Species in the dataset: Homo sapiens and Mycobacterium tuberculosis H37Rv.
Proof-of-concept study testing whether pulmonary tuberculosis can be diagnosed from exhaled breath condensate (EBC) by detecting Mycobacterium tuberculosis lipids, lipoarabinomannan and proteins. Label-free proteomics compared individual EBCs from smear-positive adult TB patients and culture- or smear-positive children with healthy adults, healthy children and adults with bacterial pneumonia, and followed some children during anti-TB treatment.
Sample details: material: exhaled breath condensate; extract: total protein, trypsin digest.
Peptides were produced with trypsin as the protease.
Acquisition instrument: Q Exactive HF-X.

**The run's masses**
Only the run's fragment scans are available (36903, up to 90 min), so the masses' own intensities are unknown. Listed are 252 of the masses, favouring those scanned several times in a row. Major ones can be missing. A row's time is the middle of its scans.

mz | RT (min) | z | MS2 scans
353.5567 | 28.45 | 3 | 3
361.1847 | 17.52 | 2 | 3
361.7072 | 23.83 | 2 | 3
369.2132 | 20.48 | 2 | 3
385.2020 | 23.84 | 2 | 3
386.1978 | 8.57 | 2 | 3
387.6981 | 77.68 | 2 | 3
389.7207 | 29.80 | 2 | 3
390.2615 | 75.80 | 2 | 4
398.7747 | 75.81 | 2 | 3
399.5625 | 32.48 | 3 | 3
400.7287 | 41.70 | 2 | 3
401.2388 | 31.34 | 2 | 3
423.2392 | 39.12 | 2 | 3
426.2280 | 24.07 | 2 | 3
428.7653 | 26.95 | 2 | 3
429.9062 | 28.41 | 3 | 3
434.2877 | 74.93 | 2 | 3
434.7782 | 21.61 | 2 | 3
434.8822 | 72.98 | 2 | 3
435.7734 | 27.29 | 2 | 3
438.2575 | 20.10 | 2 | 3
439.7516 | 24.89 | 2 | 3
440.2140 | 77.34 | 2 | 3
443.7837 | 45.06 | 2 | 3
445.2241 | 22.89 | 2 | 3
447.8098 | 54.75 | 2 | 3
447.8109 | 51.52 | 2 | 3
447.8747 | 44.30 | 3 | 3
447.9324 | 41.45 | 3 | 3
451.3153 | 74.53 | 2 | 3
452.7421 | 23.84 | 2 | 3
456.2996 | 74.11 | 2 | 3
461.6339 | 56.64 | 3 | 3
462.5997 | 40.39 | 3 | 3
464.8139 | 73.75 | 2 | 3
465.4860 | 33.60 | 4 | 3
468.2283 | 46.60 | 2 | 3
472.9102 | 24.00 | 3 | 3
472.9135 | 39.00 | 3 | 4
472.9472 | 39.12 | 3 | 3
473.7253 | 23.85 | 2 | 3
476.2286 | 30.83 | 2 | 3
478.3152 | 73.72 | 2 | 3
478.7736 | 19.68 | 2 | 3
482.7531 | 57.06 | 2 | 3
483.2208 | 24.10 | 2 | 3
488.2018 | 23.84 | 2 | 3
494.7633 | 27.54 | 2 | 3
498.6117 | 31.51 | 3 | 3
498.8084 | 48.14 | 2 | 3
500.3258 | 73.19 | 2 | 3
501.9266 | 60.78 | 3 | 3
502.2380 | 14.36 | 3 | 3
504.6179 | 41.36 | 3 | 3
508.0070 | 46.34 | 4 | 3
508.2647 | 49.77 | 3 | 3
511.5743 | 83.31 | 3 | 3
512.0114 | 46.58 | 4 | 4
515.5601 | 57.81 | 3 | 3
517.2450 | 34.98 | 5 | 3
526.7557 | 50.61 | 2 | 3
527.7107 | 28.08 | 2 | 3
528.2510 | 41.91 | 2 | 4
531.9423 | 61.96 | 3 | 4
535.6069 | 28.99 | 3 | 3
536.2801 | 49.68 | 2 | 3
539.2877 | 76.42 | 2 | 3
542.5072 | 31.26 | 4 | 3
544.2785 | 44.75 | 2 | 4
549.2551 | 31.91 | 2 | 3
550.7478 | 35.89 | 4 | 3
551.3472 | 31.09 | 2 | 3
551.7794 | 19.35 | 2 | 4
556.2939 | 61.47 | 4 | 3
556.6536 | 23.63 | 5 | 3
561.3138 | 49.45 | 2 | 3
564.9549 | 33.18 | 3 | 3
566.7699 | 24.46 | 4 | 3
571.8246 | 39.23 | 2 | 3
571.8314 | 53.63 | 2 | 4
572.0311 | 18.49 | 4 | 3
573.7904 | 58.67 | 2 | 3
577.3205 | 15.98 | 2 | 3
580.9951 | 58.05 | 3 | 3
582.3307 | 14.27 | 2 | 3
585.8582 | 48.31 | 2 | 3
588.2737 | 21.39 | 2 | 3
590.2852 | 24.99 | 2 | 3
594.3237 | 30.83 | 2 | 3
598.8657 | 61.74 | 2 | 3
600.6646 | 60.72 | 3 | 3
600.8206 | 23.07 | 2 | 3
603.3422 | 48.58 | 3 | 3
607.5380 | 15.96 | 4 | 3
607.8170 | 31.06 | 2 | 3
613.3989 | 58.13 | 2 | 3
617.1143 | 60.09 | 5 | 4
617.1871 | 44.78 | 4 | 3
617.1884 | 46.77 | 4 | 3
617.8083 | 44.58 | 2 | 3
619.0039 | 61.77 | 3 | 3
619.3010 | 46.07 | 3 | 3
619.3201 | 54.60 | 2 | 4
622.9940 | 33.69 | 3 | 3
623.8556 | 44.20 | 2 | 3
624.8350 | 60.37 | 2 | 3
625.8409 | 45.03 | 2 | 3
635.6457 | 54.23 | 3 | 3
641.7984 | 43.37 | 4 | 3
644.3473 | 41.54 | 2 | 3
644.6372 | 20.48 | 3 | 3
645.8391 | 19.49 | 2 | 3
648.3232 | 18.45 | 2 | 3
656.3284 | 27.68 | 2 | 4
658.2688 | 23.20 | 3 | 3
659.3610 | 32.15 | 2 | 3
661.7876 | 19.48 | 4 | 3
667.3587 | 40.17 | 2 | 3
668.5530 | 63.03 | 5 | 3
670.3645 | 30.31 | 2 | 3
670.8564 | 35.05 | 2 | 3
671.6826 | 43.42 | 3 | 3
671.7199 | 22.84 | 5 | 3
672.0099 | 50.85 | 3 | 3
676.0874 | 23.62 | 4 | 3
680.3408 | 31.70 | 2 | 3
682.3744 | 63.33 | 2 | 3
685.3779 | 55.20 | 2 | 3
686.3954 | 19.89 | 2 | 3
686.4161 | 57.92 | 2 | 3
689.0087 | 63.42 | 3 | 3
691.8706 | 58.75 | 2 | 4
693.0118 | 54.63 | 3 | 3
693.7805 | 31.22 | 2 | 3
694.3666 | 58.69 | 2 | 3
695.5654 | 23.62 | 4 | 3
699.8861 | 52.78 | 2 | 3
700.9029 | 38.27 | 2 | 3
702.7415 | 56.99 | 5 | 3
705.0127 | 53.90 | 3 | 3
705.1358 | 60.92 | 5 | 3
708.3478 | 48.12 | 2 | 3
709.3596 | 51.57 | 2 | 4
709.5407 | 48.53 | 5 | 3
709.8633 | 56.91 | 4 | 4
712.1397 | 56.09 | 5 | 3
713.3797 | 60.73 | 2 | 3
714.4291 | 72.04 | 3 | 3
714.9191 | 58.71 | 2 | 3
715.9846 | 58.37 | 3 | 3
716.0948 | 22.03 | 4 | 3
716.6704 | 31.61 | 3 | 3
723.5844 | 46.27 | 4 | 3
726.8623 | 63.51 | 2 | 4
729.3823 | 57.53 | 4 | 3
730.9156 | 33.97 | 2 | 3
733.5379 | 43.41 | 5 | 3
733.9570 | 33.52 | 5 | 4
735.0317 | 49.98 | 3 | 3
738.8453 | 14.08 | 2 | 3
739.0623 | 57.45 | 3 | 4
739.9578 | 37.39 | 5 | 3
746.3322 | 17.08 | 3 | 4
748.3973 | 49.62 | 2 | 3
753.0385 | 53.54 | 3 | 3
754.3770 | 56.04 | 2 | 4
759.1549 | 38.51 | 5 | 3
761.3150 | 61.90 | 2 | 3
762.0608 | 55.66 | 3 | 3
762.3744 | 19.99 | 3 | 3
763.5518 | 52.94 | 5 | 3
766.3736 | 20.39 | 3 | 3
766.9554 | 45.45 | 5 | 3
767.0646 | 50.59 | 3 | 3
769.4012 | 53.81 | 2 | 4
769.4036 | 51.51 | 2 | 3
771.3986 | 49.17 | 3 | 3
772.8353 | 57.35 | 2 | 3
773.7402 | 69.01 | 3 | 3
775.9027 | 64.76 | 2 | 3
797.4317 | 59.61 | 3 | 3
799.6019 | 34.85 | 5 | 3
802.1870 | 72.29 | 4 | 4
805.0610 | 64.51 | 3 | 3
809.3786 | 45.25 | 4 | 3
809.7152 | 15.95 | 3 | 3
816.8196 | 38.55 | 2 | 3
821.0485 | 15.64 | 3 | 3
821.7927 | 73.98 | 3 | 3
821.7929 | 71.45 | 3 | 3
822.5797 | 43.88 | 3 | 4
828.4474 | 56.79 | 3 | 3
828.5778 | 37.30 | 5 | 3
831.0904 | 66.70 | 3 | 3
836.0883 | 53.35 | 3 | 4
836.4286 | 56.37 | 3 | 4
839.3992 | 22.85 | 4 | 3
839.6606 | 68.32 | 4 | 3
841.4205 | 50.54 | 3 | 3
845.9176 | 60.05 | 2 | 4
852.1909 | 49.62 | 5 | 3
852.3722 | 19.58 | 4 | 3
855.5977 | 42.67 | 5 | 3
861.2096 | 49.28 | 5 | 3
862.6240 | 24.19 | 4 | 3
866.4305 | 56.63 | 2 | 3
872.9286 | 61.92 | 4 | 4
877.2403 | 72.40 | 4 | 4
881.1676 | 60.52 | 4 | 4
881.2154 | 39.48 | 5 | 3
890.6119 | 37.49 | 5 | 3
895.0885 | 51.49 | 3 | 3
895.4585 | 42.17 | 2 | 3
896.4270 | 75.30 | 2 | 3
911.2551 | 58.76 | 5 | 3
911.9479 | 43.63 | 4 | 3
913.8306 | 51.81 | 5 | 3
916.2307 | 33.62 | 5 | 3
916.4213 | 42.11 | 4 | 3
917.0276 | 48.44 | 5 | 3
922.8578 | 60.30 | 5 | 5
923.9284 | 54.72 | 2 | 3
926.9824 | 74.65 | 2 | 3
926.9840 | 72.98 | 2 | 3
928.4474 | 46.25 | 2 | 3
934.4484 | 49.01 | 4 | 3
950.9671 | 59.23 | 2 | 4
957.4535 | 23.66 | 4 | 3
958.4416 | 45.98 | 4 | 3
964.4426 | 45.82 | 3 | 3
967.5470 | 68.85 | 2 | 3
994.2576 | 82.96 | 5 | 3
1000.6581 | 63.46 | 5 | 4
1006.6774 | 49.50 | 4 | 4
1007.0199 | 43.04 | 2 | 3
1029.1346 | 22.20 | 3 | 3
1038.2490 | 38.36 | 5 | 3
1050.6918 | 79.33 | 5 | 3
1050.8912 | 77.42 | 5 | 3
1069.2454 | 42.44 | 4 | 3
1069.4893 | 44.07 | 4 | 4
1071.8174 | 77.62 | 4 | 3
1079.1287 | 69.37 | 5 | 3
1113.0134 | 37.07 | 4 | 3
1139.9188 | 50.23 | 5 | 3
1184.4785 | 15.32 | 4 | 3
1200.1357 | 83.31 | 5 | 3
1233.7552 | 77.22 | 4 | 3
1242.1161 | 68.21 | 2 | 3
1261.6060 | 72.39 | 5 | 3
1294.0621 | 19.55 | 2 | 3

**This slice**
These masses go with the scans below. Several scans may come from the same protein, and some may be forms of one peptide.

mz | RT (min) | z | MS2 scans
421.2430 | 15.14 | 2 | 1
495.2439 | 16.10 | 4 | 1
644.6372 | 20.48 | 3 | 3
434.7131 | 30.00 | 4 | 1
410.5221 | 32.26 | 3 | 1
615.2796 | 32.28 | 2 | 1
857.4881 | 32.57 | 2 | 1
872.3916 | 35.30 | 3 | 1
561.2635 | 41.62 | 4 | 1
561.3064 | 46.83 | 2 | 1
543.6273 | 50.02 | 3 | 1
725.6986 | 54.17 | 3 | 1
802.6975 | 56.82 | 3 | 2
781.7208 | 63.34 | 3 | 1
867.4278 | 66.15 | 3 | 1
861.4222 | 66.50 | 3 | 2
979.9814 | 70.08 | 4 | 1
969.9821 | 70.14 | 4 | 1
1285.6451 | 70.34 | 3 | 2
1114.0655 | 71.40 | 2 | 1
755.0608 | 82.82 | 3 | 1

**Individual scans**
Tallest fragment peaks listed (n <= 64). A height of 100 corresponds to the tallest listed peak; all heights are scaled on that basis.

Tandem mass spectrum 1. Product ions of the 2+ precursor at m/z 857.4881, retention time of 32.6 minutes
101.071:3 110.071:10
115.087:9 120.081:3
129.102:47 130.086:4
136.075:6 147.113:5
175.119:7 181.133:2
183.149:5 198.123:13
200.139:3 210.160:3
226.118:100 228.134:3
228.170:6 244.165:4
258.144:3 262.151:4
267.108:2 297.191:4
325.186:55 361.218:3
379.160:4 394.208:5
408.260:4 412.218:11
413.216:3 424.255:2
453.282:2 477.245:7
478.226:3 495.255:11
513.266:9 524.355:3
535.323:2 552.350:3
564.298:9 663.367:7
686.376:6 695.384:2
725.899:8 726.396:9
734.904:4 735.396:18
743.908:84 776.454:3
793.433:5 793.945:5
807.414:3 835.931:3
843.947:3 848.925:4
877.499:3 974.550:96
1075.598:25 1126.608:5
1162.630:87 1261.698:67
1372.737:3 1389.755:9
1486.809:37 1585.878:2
Peptide: QVPKVM[+15.9949]EVLLAESVR (confidence 90%)
Fragment annotation: 1162.630: y10 | 743.908: y13 2+ | 1261.698: y11 | 325.186: b3 | 1486.809: y13 | 735.396: y13-NH3 2+ | 1389.755: y12 | 175.119: y1 | 686.376: y12-H2O 2+ | 228.170: int. KV | 734.904: y13-H2O 2+ | 297.191: a3 | 524.355: a5 | 101.071: a1 | 228.134: b2 | 200.139: a2 | 552.350: b5 | 1372.737: y12-NH3 | 361.218: y3 | 1585.878: y14 | 695.384: y12 2+ | 535.323: b5-NH3 | 453.282: b4

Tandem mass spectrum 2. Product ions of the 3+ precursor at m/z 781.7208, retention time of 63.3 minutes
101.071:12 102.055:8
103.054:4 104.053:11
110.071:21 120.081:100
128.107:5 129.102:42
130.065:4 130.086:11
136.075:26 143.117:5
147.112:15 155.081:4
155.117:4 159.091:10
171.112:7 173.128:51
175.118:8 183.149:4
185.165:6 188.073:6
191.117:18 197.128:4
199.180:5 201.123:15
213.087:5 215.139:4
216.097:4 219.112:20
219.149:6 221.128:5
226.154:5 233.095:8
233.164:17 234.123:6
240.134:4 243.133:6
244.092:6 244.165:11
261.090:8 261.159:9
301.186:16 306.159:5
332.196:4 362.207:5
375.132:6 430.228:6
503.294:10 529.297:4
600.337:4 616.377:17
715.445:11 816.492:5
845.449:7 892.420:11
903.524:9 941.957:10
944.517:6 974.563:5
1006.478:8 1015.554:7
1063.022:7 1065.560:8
Peptide: AFLEVNEEGSEAAASTVISIAGR + a sodium ion in place of a proton (+21.982 Da) (site open) (confidence 90%)
Fragment annotation: 120.081: imm F | 219.112: b2 | 191.117: a2 | 616.377: y6 | 892.420: y18 2+ | 715.445: y7 | 503.294: y5 | 941.957: y19 2+ | 903.524: y9 | 1006.478: y20 2+ | 175.118: y1 | 102.055: imm E | 1063.022: y21 2+ | 974.563: y10 | 816.492: y8 | 332.196: b3

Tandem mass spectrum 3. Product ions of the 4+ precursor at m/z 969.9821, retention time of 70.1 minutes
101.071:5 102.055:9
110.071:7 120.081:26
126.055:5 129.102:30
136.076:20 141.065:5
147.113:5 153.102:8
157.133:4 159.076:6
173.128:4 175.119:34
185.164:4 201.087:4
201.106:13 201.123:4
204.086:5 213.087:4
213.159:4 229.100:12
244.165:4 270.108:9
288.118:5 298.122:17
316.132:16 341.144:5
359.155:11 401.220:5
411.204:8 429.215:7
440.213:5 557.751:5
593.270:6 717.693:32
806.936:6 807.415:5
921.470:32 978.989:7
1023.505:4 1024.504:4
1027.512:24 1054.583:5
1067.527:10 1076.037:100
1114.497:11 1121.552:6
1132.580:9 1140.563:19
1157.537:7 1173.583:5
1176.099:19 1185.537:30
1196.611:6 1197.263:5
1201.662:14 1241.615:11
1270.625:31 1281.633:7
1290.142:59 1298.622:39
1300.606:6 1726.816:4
Peptide: GTEAVGSTFLEAIPMSLPPDVEFNRPFLC[+57.0215]ILYDR and a sodium ion in place of a proton (+21.982 Da), position not fixed by the fragments (confidence 90%)
Fragment annotation: 1076.037: y17 2+ | 1290.142: y21 2+ | 1298.622: b13 | 175.119: y1 | 717.693: y17 3+ | 921.470: y14 2+ | 1270.625: a13 | 1185.537: b12 | 120.081: imm F | 1027.512: y16 2+ | 136.076: imm Y | 1176.099: y19 2+ | 1140.563: y29 3+ | 298.122: int. PMS-H2O | 316.132: int. PMS | 201.106: int. PM-CO | 229.100: int. PM | 1241.615: y20 2+ | 1114.497: b11 | 359.155: b4 | 1067.527: y17-NH3 2+ | 1132.580: y18 2+ | 270.108: b3-H2O | 102.055: imm E | 411.204: y6-H2O 2+ | 1157.537: a12 | 978.989: y15 2+ | 1281.633: y21-NH3 2+ | 429.215: int. IPMS | 1121.552: y28 3+ | 159.076: b2 | 1196.611: y9 | 341.144: b4-H2O | 1173.583: y30 3+ | 141.065: b2-H2O | 1197.263: y31 3+ | 440.213: b5-H2O | 288.118: b3 | 807.415: y12 2+ | 201.123: int. SL | 201.087: int. EA | 1726.816: b17 | 213.087: int. PD | 173.128: int. SL-CO

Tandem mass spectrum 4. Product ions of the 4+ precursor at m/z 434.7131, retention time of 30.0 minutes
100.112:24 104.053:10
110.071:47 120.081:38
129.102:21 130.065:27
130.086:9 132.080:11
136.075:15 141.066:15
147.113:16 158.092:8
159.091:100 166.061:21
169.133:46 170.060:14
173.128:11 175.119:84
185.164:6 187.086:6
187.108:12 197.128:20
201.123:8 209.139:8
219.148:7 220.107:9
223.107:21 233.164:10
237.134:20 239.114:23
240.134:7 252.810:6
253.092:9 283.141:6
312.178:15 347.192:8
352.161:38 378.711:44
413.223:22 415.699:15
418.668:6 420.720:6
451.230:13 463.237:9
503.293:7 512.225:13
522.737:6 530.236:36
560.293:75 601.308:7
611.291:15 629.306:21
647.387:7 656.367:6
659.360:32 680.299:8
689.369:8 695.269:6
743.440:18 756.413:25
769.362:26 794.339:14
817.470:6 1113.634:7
Peptide: VHDVNDNWPVFTHR (confidence 99%)
Fragment annotation: 159.091: imm W | 175.119: y1 | 560.293: y4 | 110.071: imm H | 169.133: int. PV-CO | 378.711: y6 2+ | 352.161: b3 | 120.081: imm F | 530.236: b9-H2O 2+ | 659.360: y5 | 756.413: y6 | 239.114: int. TH | 413.223: y3 | 237.134: b2 | 197.128: int. PV | 312.178: y2 | 794.339: b7 | 451.230: b4 | 253.092: int. HD | 463.237: y7-NH3 2+ | 209.139: a2 | 680.299: b6 | 158.092: y1-NH3 | 283.141: b5 2+ | 252.810: y6 3+

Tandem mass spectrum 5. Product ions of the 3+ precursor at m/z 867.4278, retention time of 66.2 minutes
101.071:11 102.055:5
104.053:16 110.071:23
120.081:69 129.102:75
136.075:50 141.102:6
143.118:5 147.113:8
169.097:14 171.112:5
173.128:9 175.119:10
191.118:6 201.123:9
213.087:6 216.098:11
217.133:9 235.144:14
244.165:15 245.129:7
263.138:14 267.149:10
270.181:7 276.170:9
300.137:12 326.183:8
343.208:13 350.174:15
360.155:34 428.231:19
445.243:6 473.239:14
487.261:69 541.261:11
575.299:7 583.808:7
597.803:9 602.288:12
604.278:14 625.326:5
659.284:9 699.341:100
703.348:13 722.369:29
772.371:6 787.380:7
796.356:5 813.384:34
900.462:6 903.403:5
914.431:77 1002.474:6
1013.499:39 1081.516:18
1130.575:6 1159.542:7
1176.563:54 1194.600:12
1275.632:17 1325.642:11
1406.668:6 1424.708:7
Peptide: FFKPAMPFDLMVYVTNPDGSPAR (confidence 99%)
Fragment annotation: 699.341: y7 | 914.431: y9 | 120.081: imm F | 487.261: y5 | 1176.563: y11 | 136.075: imm Y | 1013.499: y10 | 813.384: y8 | 360.155: int. PFD | 722.369: b6 | 428.231: int. KPAM | 1081.516: b9 | 1275.632: y12 | 104.053: imm M | 350.174: y7 2+ | 235.144: int. VY-CO | 604.278: int. PFDLM | 169.097: int. PA | 263.138: int. VY | 473.239: int. PFDL | 703.348: int. PFDLMV | 343.208: y3 | 1194.600: b10 | 300.137: int. PAM | 602.288: y6 | 1325.642: b11 | 216.098: int. TN | 541.261: b9 2+ | 175.119: y1 | 267.149: a2 | 276.170: int. FK | 659.284: int. PAMPFD | 173.128: int. VT-CO | 597.803: b10 2+ | 217.133: int. PF-CO | 201.123: int. VT | 326.183: y3-NH3 | 245.129: int. PF | 1159.542: y11-NH3 | 1424.708: b12 | 141.102: int. PA-CO | 213.087: int. PD | 1406.668: y13 | 796.356: y8-NH3

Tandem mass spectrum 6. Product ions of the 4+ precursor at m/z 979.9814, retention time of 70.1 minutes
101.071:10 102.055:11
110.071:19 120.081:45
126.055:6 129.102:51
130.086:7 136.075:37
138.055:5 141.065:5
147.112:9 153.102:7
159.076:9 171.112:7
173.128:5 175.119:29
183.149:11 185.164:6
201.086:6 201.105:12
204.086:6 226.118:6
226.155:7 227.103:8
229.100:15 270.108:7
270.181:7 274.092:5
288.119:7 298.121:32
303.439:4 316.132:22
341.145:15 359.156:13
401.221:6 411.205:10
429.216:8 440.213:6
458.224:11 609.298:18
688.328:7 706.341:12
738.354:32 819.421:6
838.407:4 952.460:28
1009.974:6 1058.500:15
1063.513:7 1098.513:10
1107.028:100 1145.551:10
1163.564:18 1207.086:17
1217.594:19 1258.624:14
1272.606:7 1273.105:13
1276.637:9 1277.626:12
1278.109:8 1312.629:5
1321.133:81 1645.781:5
Peptide: GTEAVGSTFLEAIPMSLPPDVEFNRPFLC[+119.0041]ILYDR (confidence 35%)
Fragment annotation: 1107.028: y17 2+ | 1321.133: y21 2+ | 120.081: imm F | 136.075: imm Y | 738.354: y17 3+ | 298.121: int. PMS-H2O | 175.119: y1 | 952.460: y14 2+ | 316.132: int. PMS | 1163.564: b12 | 1207.086: y19 2+ | 341.145: b4-H2O | 1058.500: y16 2+ | 229.100: int. PM | 1258.624: b13-H2O | 1273.105: y20 2+ isotope | 359.156: b4 | 201.105: int. PM-CO | 102.055: imm E | 458.224: b5 | 1145.551: b12-H2O | 1098.513: y17-NH3 2+ | 159.076: b2 | 1276.637: b13 | 429.216: int. IPMS | 171.112: int. AV | 270.108: b3-H2O | 1272.606: y20 2+ | 288.119: b3 | 201.086: int. EA | 440.213: b5-H2O | 1009.974: y15 2+ | 141.065: b2-H2O | 1312.629: y21-NH3 2+ | 838.407: y12 2+

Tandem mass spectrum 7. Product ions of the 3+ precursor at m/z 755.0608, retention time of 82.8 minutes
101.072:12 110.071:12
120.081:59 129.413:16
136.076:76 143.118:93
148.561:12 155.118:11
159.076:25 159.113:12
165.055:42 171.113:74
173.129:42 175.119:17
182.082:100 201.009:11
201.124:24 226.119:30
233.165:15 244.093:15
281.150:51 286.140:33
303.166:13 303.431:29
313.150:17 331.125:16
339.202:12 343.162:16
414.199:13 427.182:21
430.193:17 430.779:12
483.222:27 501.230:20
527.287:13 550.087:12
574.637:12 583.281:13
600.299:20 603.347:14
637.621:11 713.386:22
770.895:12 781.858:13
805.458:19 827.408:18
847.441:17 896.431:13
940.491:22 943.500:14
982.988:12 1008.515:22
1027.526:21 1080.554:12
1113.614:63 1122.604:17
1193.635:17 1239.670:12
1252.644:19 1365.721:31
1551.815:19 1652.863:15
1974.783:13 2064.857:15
Peptide: AVDQSVLLMRPEAELSAATVY (confidence 99%)
Fragment annotation: 182.082: y1 | 143.118: a2 | 136.076: imm Y | 171.113: b2 | 1113.614: b10 | 281.150: y2 | 173.129: int. LS-CO | 286.140: b3 | 483.222: b5-H2O | 159.076: int. SA | 201.124: int. LS | 713.386: b7 | 940.491: b9-NH3 | 427.182: int. PEAE | 600.299: b6 | 501.230: b5 | 430.193: int. VDQS | 1193.635: b11-NH3 | 331.125: int. DQS | 343.162: int. VDQ | 1652.863: b15 | 244.093: int. DQ | 414.199: b4 | 101.072: imm Q

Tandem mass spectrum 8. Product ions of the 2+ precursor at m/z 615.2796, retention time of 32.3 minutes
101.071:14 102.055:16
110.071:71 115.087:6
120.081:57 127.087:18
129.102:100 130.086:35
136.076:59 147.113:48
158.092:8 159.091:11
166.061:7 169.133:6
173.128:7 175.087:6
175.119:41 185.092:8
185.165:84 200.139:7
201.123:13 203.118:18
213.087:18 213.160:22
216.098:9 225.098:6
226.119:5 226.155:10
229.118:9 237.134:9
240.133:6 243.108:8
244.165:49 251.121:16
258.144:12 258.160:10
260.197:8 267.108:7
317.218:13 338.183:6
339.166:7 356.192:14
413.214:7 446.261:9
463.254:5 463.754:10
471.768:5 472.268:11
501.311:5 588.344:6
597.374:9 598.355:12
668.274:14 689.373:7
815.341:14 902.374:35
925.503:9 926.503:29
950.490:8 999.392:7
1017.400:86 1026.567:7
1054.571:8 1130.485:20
Peptide: VLDSFC[+119.0041]EGLK (confidence 90%)
Fragment annotation: 129.102: y1-H2O | 1017.400: y8 | 185.165: a2 | 120.081: imm F | 147.113: y1 | 902.374: y7 | 130.086: y1-NH3 | 213.160: b2 | 1130.485: y9 | 102.055: imm E | 668.274: y5 | 815.341: y6 | 317.218: y3 | 446.261: y4 | 260.197: y2 | 999.392: y8-H2O

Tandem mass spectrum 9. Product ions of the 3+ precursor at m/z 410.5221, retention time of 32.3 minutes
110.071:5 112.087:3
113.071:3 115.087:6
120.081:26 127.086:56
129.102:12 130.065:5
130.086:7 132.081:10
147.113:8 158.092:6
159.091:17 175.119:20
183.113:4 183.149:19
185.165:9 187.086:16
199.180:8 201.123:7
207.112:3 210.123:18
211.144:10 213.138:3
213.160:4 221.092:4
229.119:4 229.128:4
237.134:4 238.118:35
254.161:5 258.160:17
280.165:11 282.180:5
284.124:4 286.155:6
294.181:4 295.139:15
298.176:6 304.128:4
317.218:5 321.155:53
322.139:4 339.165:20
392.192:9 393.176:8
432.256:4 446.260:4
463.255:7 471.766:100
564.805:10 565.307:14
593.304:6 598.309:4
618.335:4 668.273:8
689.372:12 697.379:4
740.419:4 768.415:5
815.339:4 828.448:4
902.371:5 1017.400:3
Peptide: VLDSFC[+119.0041]EGLK (confidence 40%)
Fragment annotation: 120.081: imm F | 129.102: y1-H2O | 185.165: a2 | 668.273: y5 | 147.113: y1 | 130.086: y1-NH3 | 902.371: y7 | 317.218: y3 | 446.260: y4 | 213.160: b2 | 815.339: y6 | 1017.400: y8

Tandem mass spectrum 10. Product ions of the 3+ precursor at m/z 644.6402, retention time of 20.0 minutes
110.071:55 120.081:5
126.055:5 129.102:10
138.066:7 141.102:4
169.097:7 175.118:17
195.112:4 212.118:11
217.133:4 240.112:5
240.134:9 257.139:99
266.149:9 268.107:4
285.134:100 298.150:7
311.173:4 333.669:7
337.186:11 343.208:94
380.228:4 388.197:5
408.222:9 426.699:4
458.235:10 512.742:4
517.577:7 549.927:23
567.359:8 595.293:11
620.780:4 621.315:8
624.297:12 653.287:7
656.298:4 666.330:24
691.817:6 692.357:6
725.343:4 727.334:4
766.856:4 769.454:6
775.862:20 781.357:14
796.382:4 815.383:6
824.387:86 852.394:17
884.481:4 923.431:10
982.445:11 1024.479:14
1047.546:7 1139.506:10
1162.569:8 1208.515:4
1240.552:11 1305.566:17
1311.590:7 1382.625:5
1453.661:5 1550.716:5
Peptide: HFPPAAATDTAADAHDPAR (confidence 99%)
Fragment annotation: 285.134: b2 | 257.139: a2 | 343.208: y3 | 824.387: y17 2+ | 110.071: imm H | 666.330: y6 | 549.927: y17 3+ | 775.862: y16 2+ | 852.394: y8 | 175.118: y1 | 1024.479: y10 | 781.357: y7 | 337.186: int. PPAA | 595.293: y5 | 1240.552: y12 | 458.235: y4 | 923.431: y9 | 1139.506: y11 | 408.222: int. PPAAA | 266.149: int. PPA | 240.134: int. PAA | 621.315: b6 | 169.097: int. PA | 298.150: y5 2+ | 1311.590: y13 | 517.577: y16 3+ | 333.669: y6 2+ | 815.383: y17-H2O 2+ | 691.817: y14 2+ | 120.081: imm F | 1382.625: y14 | 1550.716: y16 | 388.197: b8-H2O 2+ | 1453.661: y15 | 727.334: y15 2+ | 195.112: int. PP | 141.102: int. PA-CO | 620.780: y12 2+ | 766.856: y16-H2O 2+ | 311.173: int. PAAA | 426.699: y8 2+ | 656.298: y13 2+ | 512.742: y10 2+

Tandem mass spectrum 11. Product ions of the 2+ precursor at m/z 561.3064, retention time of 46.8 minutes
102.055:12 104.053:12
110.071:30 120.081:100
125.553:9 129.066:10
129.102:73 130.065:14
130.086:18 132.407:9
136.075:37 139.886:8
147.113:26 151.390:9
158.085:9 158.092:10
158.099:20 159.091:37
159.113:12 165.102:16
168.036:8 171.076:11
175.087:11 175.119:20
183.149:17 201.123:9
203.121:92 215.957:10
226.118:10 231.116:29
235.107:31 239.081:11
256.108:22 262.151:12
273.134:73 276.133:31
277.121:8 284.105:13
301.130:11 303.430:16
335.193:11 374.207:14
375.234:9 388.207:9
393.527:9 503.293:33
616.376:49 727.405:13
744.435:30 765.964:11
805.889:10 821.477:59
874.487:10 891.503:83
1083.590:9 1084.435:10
Peptide: MVFQIQISR (confidence 90%)
Fragment annotation: 120.081: imm F | 203.121: a2 | 891.503: y7 | 616.376: y5 | 503.293: y4 | 744.435: y6 | 231.116: b2 | 175.119: y1 | 727.405: y6-NH3 | 104.053: imm M | 262.151: y2 | 158.092: y1-NH3 | 375.234: y3

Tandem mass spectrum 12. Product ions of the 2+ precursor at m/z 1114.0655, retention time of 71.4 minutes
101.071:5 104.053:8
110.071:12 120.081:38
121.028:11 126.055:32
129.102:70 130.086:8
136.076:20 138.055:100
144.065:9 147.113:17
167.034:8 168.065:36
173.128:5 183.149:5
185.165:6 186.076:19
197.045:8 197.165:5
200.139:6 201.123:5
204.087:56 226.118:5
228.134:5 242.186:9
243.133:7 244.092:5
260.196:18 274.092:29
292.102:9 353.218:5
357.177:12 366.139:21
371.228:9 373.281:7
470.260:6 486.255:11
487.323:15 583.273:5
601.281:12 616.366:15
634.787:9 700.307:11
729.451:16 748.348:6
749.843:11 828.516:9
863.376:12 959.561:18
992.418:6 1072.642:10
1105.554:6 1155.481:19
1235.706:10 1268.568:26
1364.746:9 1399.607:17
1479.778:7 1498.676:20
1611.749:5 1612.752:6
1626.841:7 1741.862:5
Peptide: KLEDDFDEYIMVIENIIK (confidence 99%)
Fragment annotation: 129.102: y1-H2O | 120.081: imm F | 1268.568: b10 | 1498.676: b12 | 136.076: imm Y | 1155.481: b9 | 959.561: y8 | 260.196: y2 | 1399.607: b11 | 147.113: y1 | 729.451: y6 | 487.323: y4 | 616.366: y5 | 863.376: b7 | 601.281: b5 | 357.177: int. IEN | 486.255: b4 | 700.307: b11 2+ | 749.843: b12 2+ | 1235.706: y10 | 1072.642: y9 | 634.787: b10 2+ | 828.516: y7 | 371.228: b3 | 1364.746: y11 | 242.186: b2 | 104.053: imm M | 130.086: y1-NH3 | 1626.841: y13 | 1479.778: y12 | 243.133: int. LE | 373.281: y3 | 748.348: b6 | 992.418: b8 | 1612.752: b13 isotope | 1105.554: parent-NH3 2+ | 470.260: int. IENI | 200.139: int. NI-CO | 228.134: int. NI | 353.218: b3-H2O | 1741.862: y14 | 1611.749: b13 | 583.273: b5-H2O | 244.092: int. EN

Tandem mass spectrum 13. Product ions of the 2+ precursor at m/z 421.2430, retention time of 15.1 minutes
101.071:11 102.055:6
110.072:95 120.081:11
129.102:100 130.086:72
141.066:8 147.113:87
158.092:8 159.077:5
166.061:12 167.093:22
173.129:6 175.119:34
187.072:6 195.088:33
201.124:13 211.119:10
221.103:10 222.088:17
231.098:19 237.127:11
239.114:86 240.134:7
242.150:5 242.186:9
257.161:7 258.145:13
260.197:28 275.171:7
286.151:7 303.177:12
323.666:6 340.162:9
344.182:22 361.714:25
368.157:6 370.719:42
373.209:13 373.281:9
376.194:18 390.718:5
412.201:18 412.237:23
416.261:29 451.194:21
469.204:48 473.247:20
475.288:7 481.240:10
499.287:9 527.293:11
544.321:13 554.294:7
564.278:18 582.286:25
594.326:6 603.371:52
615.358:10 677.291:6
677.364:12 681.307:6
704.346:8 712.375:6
Peptide: THTEILK (confidence 99%)
Fragment annotation: 129.102: y1-H2O | 110.072: imm H | 147.113: y1 | 239.114: b2 | 130.086: y1-NH3 | 603.371: y5 | 469.204: b4 | 370.719: y6 2+ | 260.197: y2 | 361.714: y6-H2O 2+ | 582.286: b5 | 412.237: parent-H2O 2+ | 344.182: int. TEI | 451.194: b4-H2O | 231.098: int. TE | 564.278: b5-H2O | 677.364: b6-H2O | 221.103: b2-H2O | 211.119: a2 | 481.240: int. HTEI | 373.281: y3 | 242.186: y2-H2O | 340.162: b3 | 554.294: a5 | 102.055: imm E | 368.157: int. HTE

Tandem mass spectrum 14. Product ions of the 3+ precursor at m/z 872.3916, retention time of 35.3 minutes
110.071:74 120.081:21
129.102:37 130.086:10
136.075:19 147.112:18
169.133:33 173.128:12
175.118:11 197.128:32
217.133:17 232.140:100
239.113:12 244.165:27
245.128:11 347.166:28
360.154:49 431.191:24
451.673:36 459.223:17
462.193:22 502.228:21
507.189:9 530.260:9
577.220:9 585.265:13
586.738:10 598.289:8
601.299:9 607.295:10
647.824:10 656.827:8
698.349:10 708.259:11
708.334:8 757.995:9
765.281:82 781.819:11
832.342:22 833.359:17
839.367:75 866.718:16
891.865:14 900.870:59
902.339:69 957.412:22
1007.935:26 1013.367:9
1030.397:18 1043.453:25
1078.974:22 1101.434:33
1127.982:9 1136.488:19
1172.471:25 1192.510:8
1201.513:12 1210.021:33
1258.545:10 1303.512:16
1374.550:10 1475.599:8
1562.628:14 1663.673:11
Peptide: VPFDAATLHTSTAMAAQHGMDDDGR (confidence 99%)
Fragment annotation: 232.140: y2 | 765.281: y7 | 839.367: y24 3+ | 110.071: imm H | 902.339: y8 | 900.870: y17 2+ | 360.154: int. PFD | 451.673: y8 2+ | 1101.434: y10 | 169.133: a2 | 1210.021: y23 2+ | 197.128: b2 | 347.166: y3 | 1007.935: y19 2+ | 1172.471: y11 | 1043.453: y20 2+ | 431.191: int. PFDA | 957.412: y18 2+ | 832.342: y16 2+ | 462.193: y4 | 1078.974: y21 2+ | 502.228: int. PFDAA | 120.081: imm F | 1136.488: y22 2+ | 1030.397: y9 | 217.133: int. PF-CO | 459.223: b4 | 866.718: parent-NH3 3+ | 1303.512: y12 | 891.865: y17-H2O 2+ | 1562.628: y15 | 1201.513: y23-NH3 2+ | 239.113: int. HT | 245.128: int. PF | 708.259: y6 | 175.118: y1 | 1663.673: y16 | 781.819: y15 2+ | 647.824: b13-H2O 2+ | 586.738: y11 2+ | 1374.550: y13 | 1258.545: y24 2+ | 577.220: y5 | 1013.367: y9-NH3 | 530.260: b5 | 507.189: y9-NH3 2+ | 1127.982: y22-NH3 2+ | 757.995: y22 3+ | 601.299: b6 | 1192.510: b23 2+ | 656.827: b13 2+ | 1475.599: y14

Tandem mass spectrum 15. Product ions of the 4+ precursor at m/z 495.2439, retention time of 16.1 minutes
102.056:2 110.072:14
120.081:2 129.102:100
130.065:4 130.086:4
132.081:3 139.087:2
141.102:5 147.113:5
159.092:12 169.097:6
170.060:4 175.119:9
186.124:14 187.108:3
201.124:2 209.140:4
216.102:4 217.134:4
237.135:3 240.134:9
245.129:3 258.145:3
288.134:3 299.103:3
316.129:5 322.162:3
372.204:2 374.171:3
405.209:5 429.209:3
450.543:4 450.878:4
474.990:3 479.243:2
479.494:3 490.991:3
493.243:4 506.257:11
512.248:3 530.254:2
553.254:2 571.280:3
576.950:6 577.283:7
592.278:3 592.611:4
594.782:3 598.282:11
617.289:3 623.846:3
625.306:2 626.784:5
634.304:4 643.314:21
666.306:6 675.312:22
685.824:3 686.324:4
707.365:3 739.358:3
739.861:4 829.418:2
Peptide: GKWEKPFEM[+15.9949]K[+58.0055]HTTER (confidence 75%)
Fragment annotation: 675.312: y10 2+ | 643.314: y5 | 186.124: b2 | 110.072: imm H | 159.092: imm W | 506.257: y4 | 598.282: y13 3+ | 175.119: y1 | 240.134: int. EK-H2O | 666.306: y10-H2O 2+ | 169.097: b2-NH3 | 316.129: int. WE | 626.784: y9 2+ | 405.209: y3 | 450.878: y10 3+ isotope | 450.543: y10 3+ | 217.134: int. PF-CO | 739.861: y11 2+ isotope | 493.243: y11 3+ | 739.358: y11 2+ | 479.494: parent-CH4SO 4+ isotope | 288.134: int. WE-CO | 490.991: parent-NH3 4+ | 258.145: int. EK | 594.782: y9-CH4SO 2+ | 707.365: y11-CH4SO 2+ | 374.171: int. PFE | 322.162: y5 2+ | 245.129: int. PF | 102.056: imm E | 479.243: parent-CH4SO 4+ | 553.254: y8 2+ | 625.306: y5-H2O | 829.418: y6 | 372.204: b3 | 120.081: imm F

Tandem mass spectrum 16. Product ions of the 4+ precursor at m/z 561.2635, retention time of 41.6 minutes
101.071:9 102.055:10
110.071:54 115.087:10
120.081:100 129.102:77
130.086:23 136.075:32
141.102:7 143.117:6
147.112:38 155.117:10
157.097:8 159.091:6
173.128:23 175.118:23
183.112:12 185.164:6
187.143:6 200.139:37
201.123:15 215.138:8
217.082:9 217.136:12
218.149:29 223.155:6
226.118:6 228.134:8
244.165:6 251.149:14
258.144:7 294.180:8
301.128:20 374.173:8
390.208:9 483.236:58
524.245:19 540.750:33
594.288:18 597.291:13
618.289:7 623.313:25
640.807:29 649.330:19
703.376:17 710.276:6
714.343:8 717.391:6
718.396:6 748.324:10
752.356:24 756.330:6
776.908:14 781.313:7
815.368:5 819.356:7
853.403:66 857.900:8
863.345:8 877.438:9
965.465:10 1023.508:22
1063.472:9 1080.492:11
Peptide: NLYHSEAFSIN[+0.9840]FRDAEEAK (confidence 99%)
Fragment annotation: 120.081: imm F | 129.102: y1-H2O | 483.236: y8 2+ | 110.071: imm H | 147.112: y1 | 200.139: a2 | 540.750: y9 2+ | 136.075: imm Y | 218.149: y2 | 640.807: y11 2+ | 130.086: y1-NH3 | 301.128: int. YH | 201.123: y2-NH3 | 597.291: y10 2+ | 1080.492: y9 | 965.465: y8 | 102.055: imm E | 217.082: int. SE | 1063.472: y9-NH3 | 857.900: y15 2+ | 374.173: b3-NH3 | 714.343: y12 2+ | 228.134: b2 | 815.368: b7

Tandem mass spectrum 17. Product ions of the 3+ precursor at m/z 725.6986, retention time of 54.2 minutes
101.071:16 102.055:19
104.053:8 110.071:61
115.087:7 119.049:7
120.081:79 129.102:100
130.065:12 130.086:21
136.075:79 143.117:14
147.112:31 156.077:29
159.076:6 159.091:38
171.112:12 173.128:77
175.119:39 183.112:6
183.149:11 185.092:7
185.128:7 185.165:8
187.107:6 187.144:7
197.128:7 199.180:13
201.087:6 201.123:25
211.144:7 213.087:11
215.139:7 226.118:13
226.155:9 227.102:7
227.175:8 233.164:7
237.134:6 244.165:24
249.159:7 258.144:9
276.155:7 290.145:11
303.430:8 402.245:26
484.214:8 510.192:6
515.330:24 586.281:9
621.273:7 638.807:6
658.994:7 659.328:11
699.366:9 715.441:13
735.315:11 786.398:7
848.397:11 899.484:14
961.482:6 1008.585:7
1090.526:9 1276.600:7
Peptide: TVGGKEDVIWELLNHAQEH (confidence 99%)
Fragment annotation: 173.128: a2 | 110.071: imm H | 159.091: imm W | 156.077: y1 | 201.123: b2 | 102.055: imm E | 101.071: imm Q | 899.484: b9 | 659.328: y17 3+ isotope | 735.315: y6 | 848.397: y7 | 258.144: b3 | 1090.526: y9 | 484.214: y4 | 658.994: y17 3+ | 786.398: b8 | 1276.600: y10 | 621.273: y5 | 961.482: y8 | 183.112: b2-H2O | 638.807: y10 2+

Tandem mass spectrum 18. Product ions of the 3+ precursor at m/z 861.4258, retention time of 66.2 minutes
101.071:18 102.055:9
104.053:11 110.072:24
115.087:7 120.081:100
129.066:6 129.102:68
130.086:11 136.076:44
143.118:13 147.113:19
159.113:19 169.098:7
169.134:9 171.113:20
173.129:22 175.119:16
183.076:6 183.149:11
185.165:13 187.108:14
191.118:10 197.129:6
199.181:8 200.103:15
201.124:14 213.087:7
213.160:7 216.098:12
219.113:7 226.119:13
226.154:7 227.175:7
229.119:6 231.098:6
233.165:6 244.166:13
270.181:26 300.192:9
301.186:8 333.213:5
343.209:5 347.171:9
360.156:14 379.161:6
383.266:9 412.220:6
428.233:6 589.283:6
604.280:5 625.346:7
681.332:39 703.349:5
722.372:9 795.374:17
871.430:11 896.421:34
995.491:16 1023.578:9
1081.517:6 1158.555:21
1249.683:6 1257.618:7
Peptide: FFKPAMPFDLMVYVTNPD[-18.0106]GSPAR (confidence 25%) / FFKPAMPFDLMVYVTNPDGS[-18.0106]PAR (confidence 15%)
Same sequence; the site is what is uncertain.
Fragment annotation, taking the likeliest candidate: 120.081: imm F | 136.076: imm Y | 681.332: y7 | 896.421: y9 | 1158.555: y11 | 795.374: y8 | 175.119: y1 | 995.491: y10 | 360.156: int. PFD | 104.053: imm M | 722.372: b6 | 1257.618: y12 | 1081.517: b9 | 412.220: int. VTNP | 428.233: int. KPAM | 703.349: int. PFDLMV | 343.209: y3 | 604.280: int. PFDLM

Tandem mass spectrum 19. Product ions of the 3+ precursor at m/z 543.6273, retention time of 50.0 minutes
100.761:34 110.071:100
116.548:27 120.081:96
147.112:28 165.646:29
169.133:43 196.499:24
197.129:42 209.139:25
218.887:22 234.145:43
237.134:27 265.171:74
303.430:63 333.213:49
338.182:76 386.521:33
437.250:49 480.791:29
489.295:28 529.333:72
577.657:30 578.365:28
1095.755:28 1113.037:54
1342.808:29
Peptide: no peptide assigned

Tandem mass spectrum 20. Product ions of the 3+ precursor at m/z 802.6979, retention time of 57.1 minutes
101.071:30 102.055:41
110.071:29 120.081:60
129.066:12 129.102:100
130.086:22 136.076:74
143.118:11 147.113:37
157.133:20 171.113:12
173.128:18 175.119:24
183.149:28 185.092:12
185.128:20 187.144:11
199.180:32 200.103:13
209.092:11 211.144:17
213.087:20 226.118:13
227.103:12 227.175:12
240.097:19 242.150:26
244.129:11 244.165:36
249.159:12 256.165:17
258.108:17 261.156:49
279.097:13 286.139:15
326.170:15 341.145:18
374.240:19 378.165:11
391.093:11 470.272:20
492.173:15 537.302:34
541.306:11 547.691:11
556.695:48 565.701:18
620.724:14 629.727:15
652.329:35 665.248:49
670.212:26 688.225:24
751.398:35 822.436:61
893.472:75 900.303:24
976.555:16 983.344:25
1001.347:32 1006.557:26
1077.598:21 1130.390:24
Peptide: EPAC[+57.0215]DDPDTEQAALAAVDYINK (confidence 98%)
Fragment annotation: 129.102: y1-H2O | 893.472: y8 | 136.076: imm Y | 822.436: y7 | 261.156: y2 | 102.055: a1 | 147.113: y1 | 652.329: y5 | 751.398: y6 | 537.302: y4 | 1001.347: b9 | 101.071: imm Q | 1006.557: y9 | 242.150: int. AAV | 670.212: b6-H2O | 983.344: b9-H2O | 900.303: b8 | 1130.390: b10 | 688.225: b6 | 130.086: y1-NH3 | 1077.598: y10 | 157.133: int. AL-CO | 213.087: int. DP | 185.128: int. AL | 374.240: y3 | 240.097: int. EQ-H2O | 256.165: int. AAL | 258.108: int. EQ | 286.139: int. AVD | 279.097: int. DY | 200.103: int. QA | 171.113: int. AV | 185.092: int. DP-CO | 227.103: b2 | 244.129: y2-NH3 | 391.093: int. C[+57.0215]DD | 378.165: int. VDY | 143.118: int. AV-CO | 209.092: b2-H2O

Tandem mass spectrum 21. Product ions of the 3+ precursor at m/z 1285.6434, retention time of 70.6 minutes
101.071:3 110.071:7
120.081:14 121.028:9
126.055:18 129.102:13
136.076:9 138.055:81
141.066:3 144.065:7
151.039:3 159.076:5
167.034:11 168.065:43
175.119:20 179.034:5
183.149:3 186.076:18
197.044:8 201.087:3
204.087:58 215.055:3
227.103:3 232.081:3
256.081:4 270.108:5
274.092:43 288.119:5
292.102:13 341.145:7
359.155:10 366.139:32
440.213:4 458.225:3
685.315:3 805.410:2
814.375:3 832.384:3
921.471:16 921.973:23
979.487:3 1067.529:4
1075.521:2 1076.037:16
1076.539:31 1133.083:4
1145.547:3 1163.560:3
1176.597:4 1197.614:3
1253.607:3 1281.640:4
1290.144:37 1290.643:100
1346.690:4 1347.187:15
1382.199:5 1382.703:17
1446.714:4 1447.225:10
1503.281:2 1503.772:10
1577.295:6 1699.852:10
Against scan 3, this peptide measures about 21.99 Da lighter. Recurring here: scan 3's b2, b3, b4, y1, y14 2+, y17 2+ and y21 2+. Shifted by that mass: scan 3's b12 to 1163.560.
Peptide: GTEAVGSTFLEAIPMSLPPDVEFNRPFLC[+57.0215]ILYDR (confidence 90%)
Fragment annotation: 1290.643: y21 2+ isotope | 1290.144: y21 2+ | 1076.539: y17 2+ isotope | 921.973: y14 2+ isotope | 175.119: y1 | 1382.703: y23 2+ isotope | 1076.037: y17 2+ | 921.471: y14 2+ | 120.081: imm F | 359.155: b4 | 1447.225: y24 2+ isotope | 136.076: imm Y | 341.145: b4-H2O | 1382.199: y23 2+ | 288.119: b3 | 270.108: b3-H2O | 159.076: b2 | 1346.690: y22 2+ | 1067.529: y17-NH3 2+ | 440.213: b5-H2O | 1281.640: y21-NH3 2+ | 1446.714: y24 2+ | 832.384: b9-H2O | 458.225: b5 | 1163.560: b12 | 1145.547: b12-H2O | 141.066: b2-H2O | 685.315: b8-H2O | 1503.281: y25 2+

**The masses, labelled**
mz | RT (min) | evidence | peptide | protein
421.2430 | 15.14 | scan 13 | THTEILK | -
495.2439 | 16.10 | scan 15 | GKWEKPFEM[+15.9949]K[+58.0055]HTTER (uncertain) | -
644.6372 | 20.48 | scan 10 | HFPPAAATDTAADAHDPAR | -
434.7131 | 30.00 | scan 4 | VHDVNDNWPVFTHR | -
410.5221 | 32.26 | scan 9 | VLDSFC[+119.0041]EGLK (only a guess) | -
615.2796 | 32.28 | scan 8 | VLDSFC[+119.0041]EGLK | -
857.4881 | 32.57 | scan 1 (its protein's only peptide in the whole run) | QVPKVM[+15.9949]EVLLAESVR | folC (rests on one peptide)
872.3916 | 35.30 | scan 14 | VPFDAATLHTSTAMAAQHGMDDDGR | -
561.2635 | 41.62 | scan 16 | NLYHSEAFSIN[+0.9840]FRDAEEAK | -
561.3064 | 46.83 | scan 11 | MVFQIQISR | -
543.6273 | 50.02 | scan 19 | not assigned | -
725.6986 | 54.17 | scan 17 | TVGGKEDVIWELLNHAQEH | -
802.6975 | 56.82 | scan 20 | EPAC[+57.0215]DDPDTEQAALAAVDYINK | -
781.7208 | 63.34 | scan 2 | AFLEVNEEGSEAAASTVISIAGR plus a sodium ion in place of a proton (+21.982 Da), site not determined | -
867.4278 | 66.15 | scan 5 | FFKPAMPFDLMVYVTNPDGSPAR | -
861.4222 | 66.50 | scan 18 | FFKPAMPFDLMVYVTNPD[-18.0106]GSPAR (only a guess) | -
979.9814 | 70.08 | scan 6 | GTEAVGSTFLEAIPMSLPPDVEFNRPFLC[+119.0041]ILYDR (only a guess) | -
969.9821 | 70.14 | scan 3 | GTEAVGSTFLEAIPMSLPPDVEFNRPFLC[+57.0215]ILYDR, carrying a sodium ion in place of a proton (+21.982 Da) at an undetermined site | -
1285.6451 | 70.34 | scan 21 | GTEAVGSTFLEAIPMSLPPDVEFNRPFLC[+57.0215]ILYDR | -
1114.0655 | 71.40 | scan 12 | KLEDDFDEYIMVIENIIK | -
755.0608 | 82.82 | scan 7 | AVDQSVLLMRPEAELSAATVY | -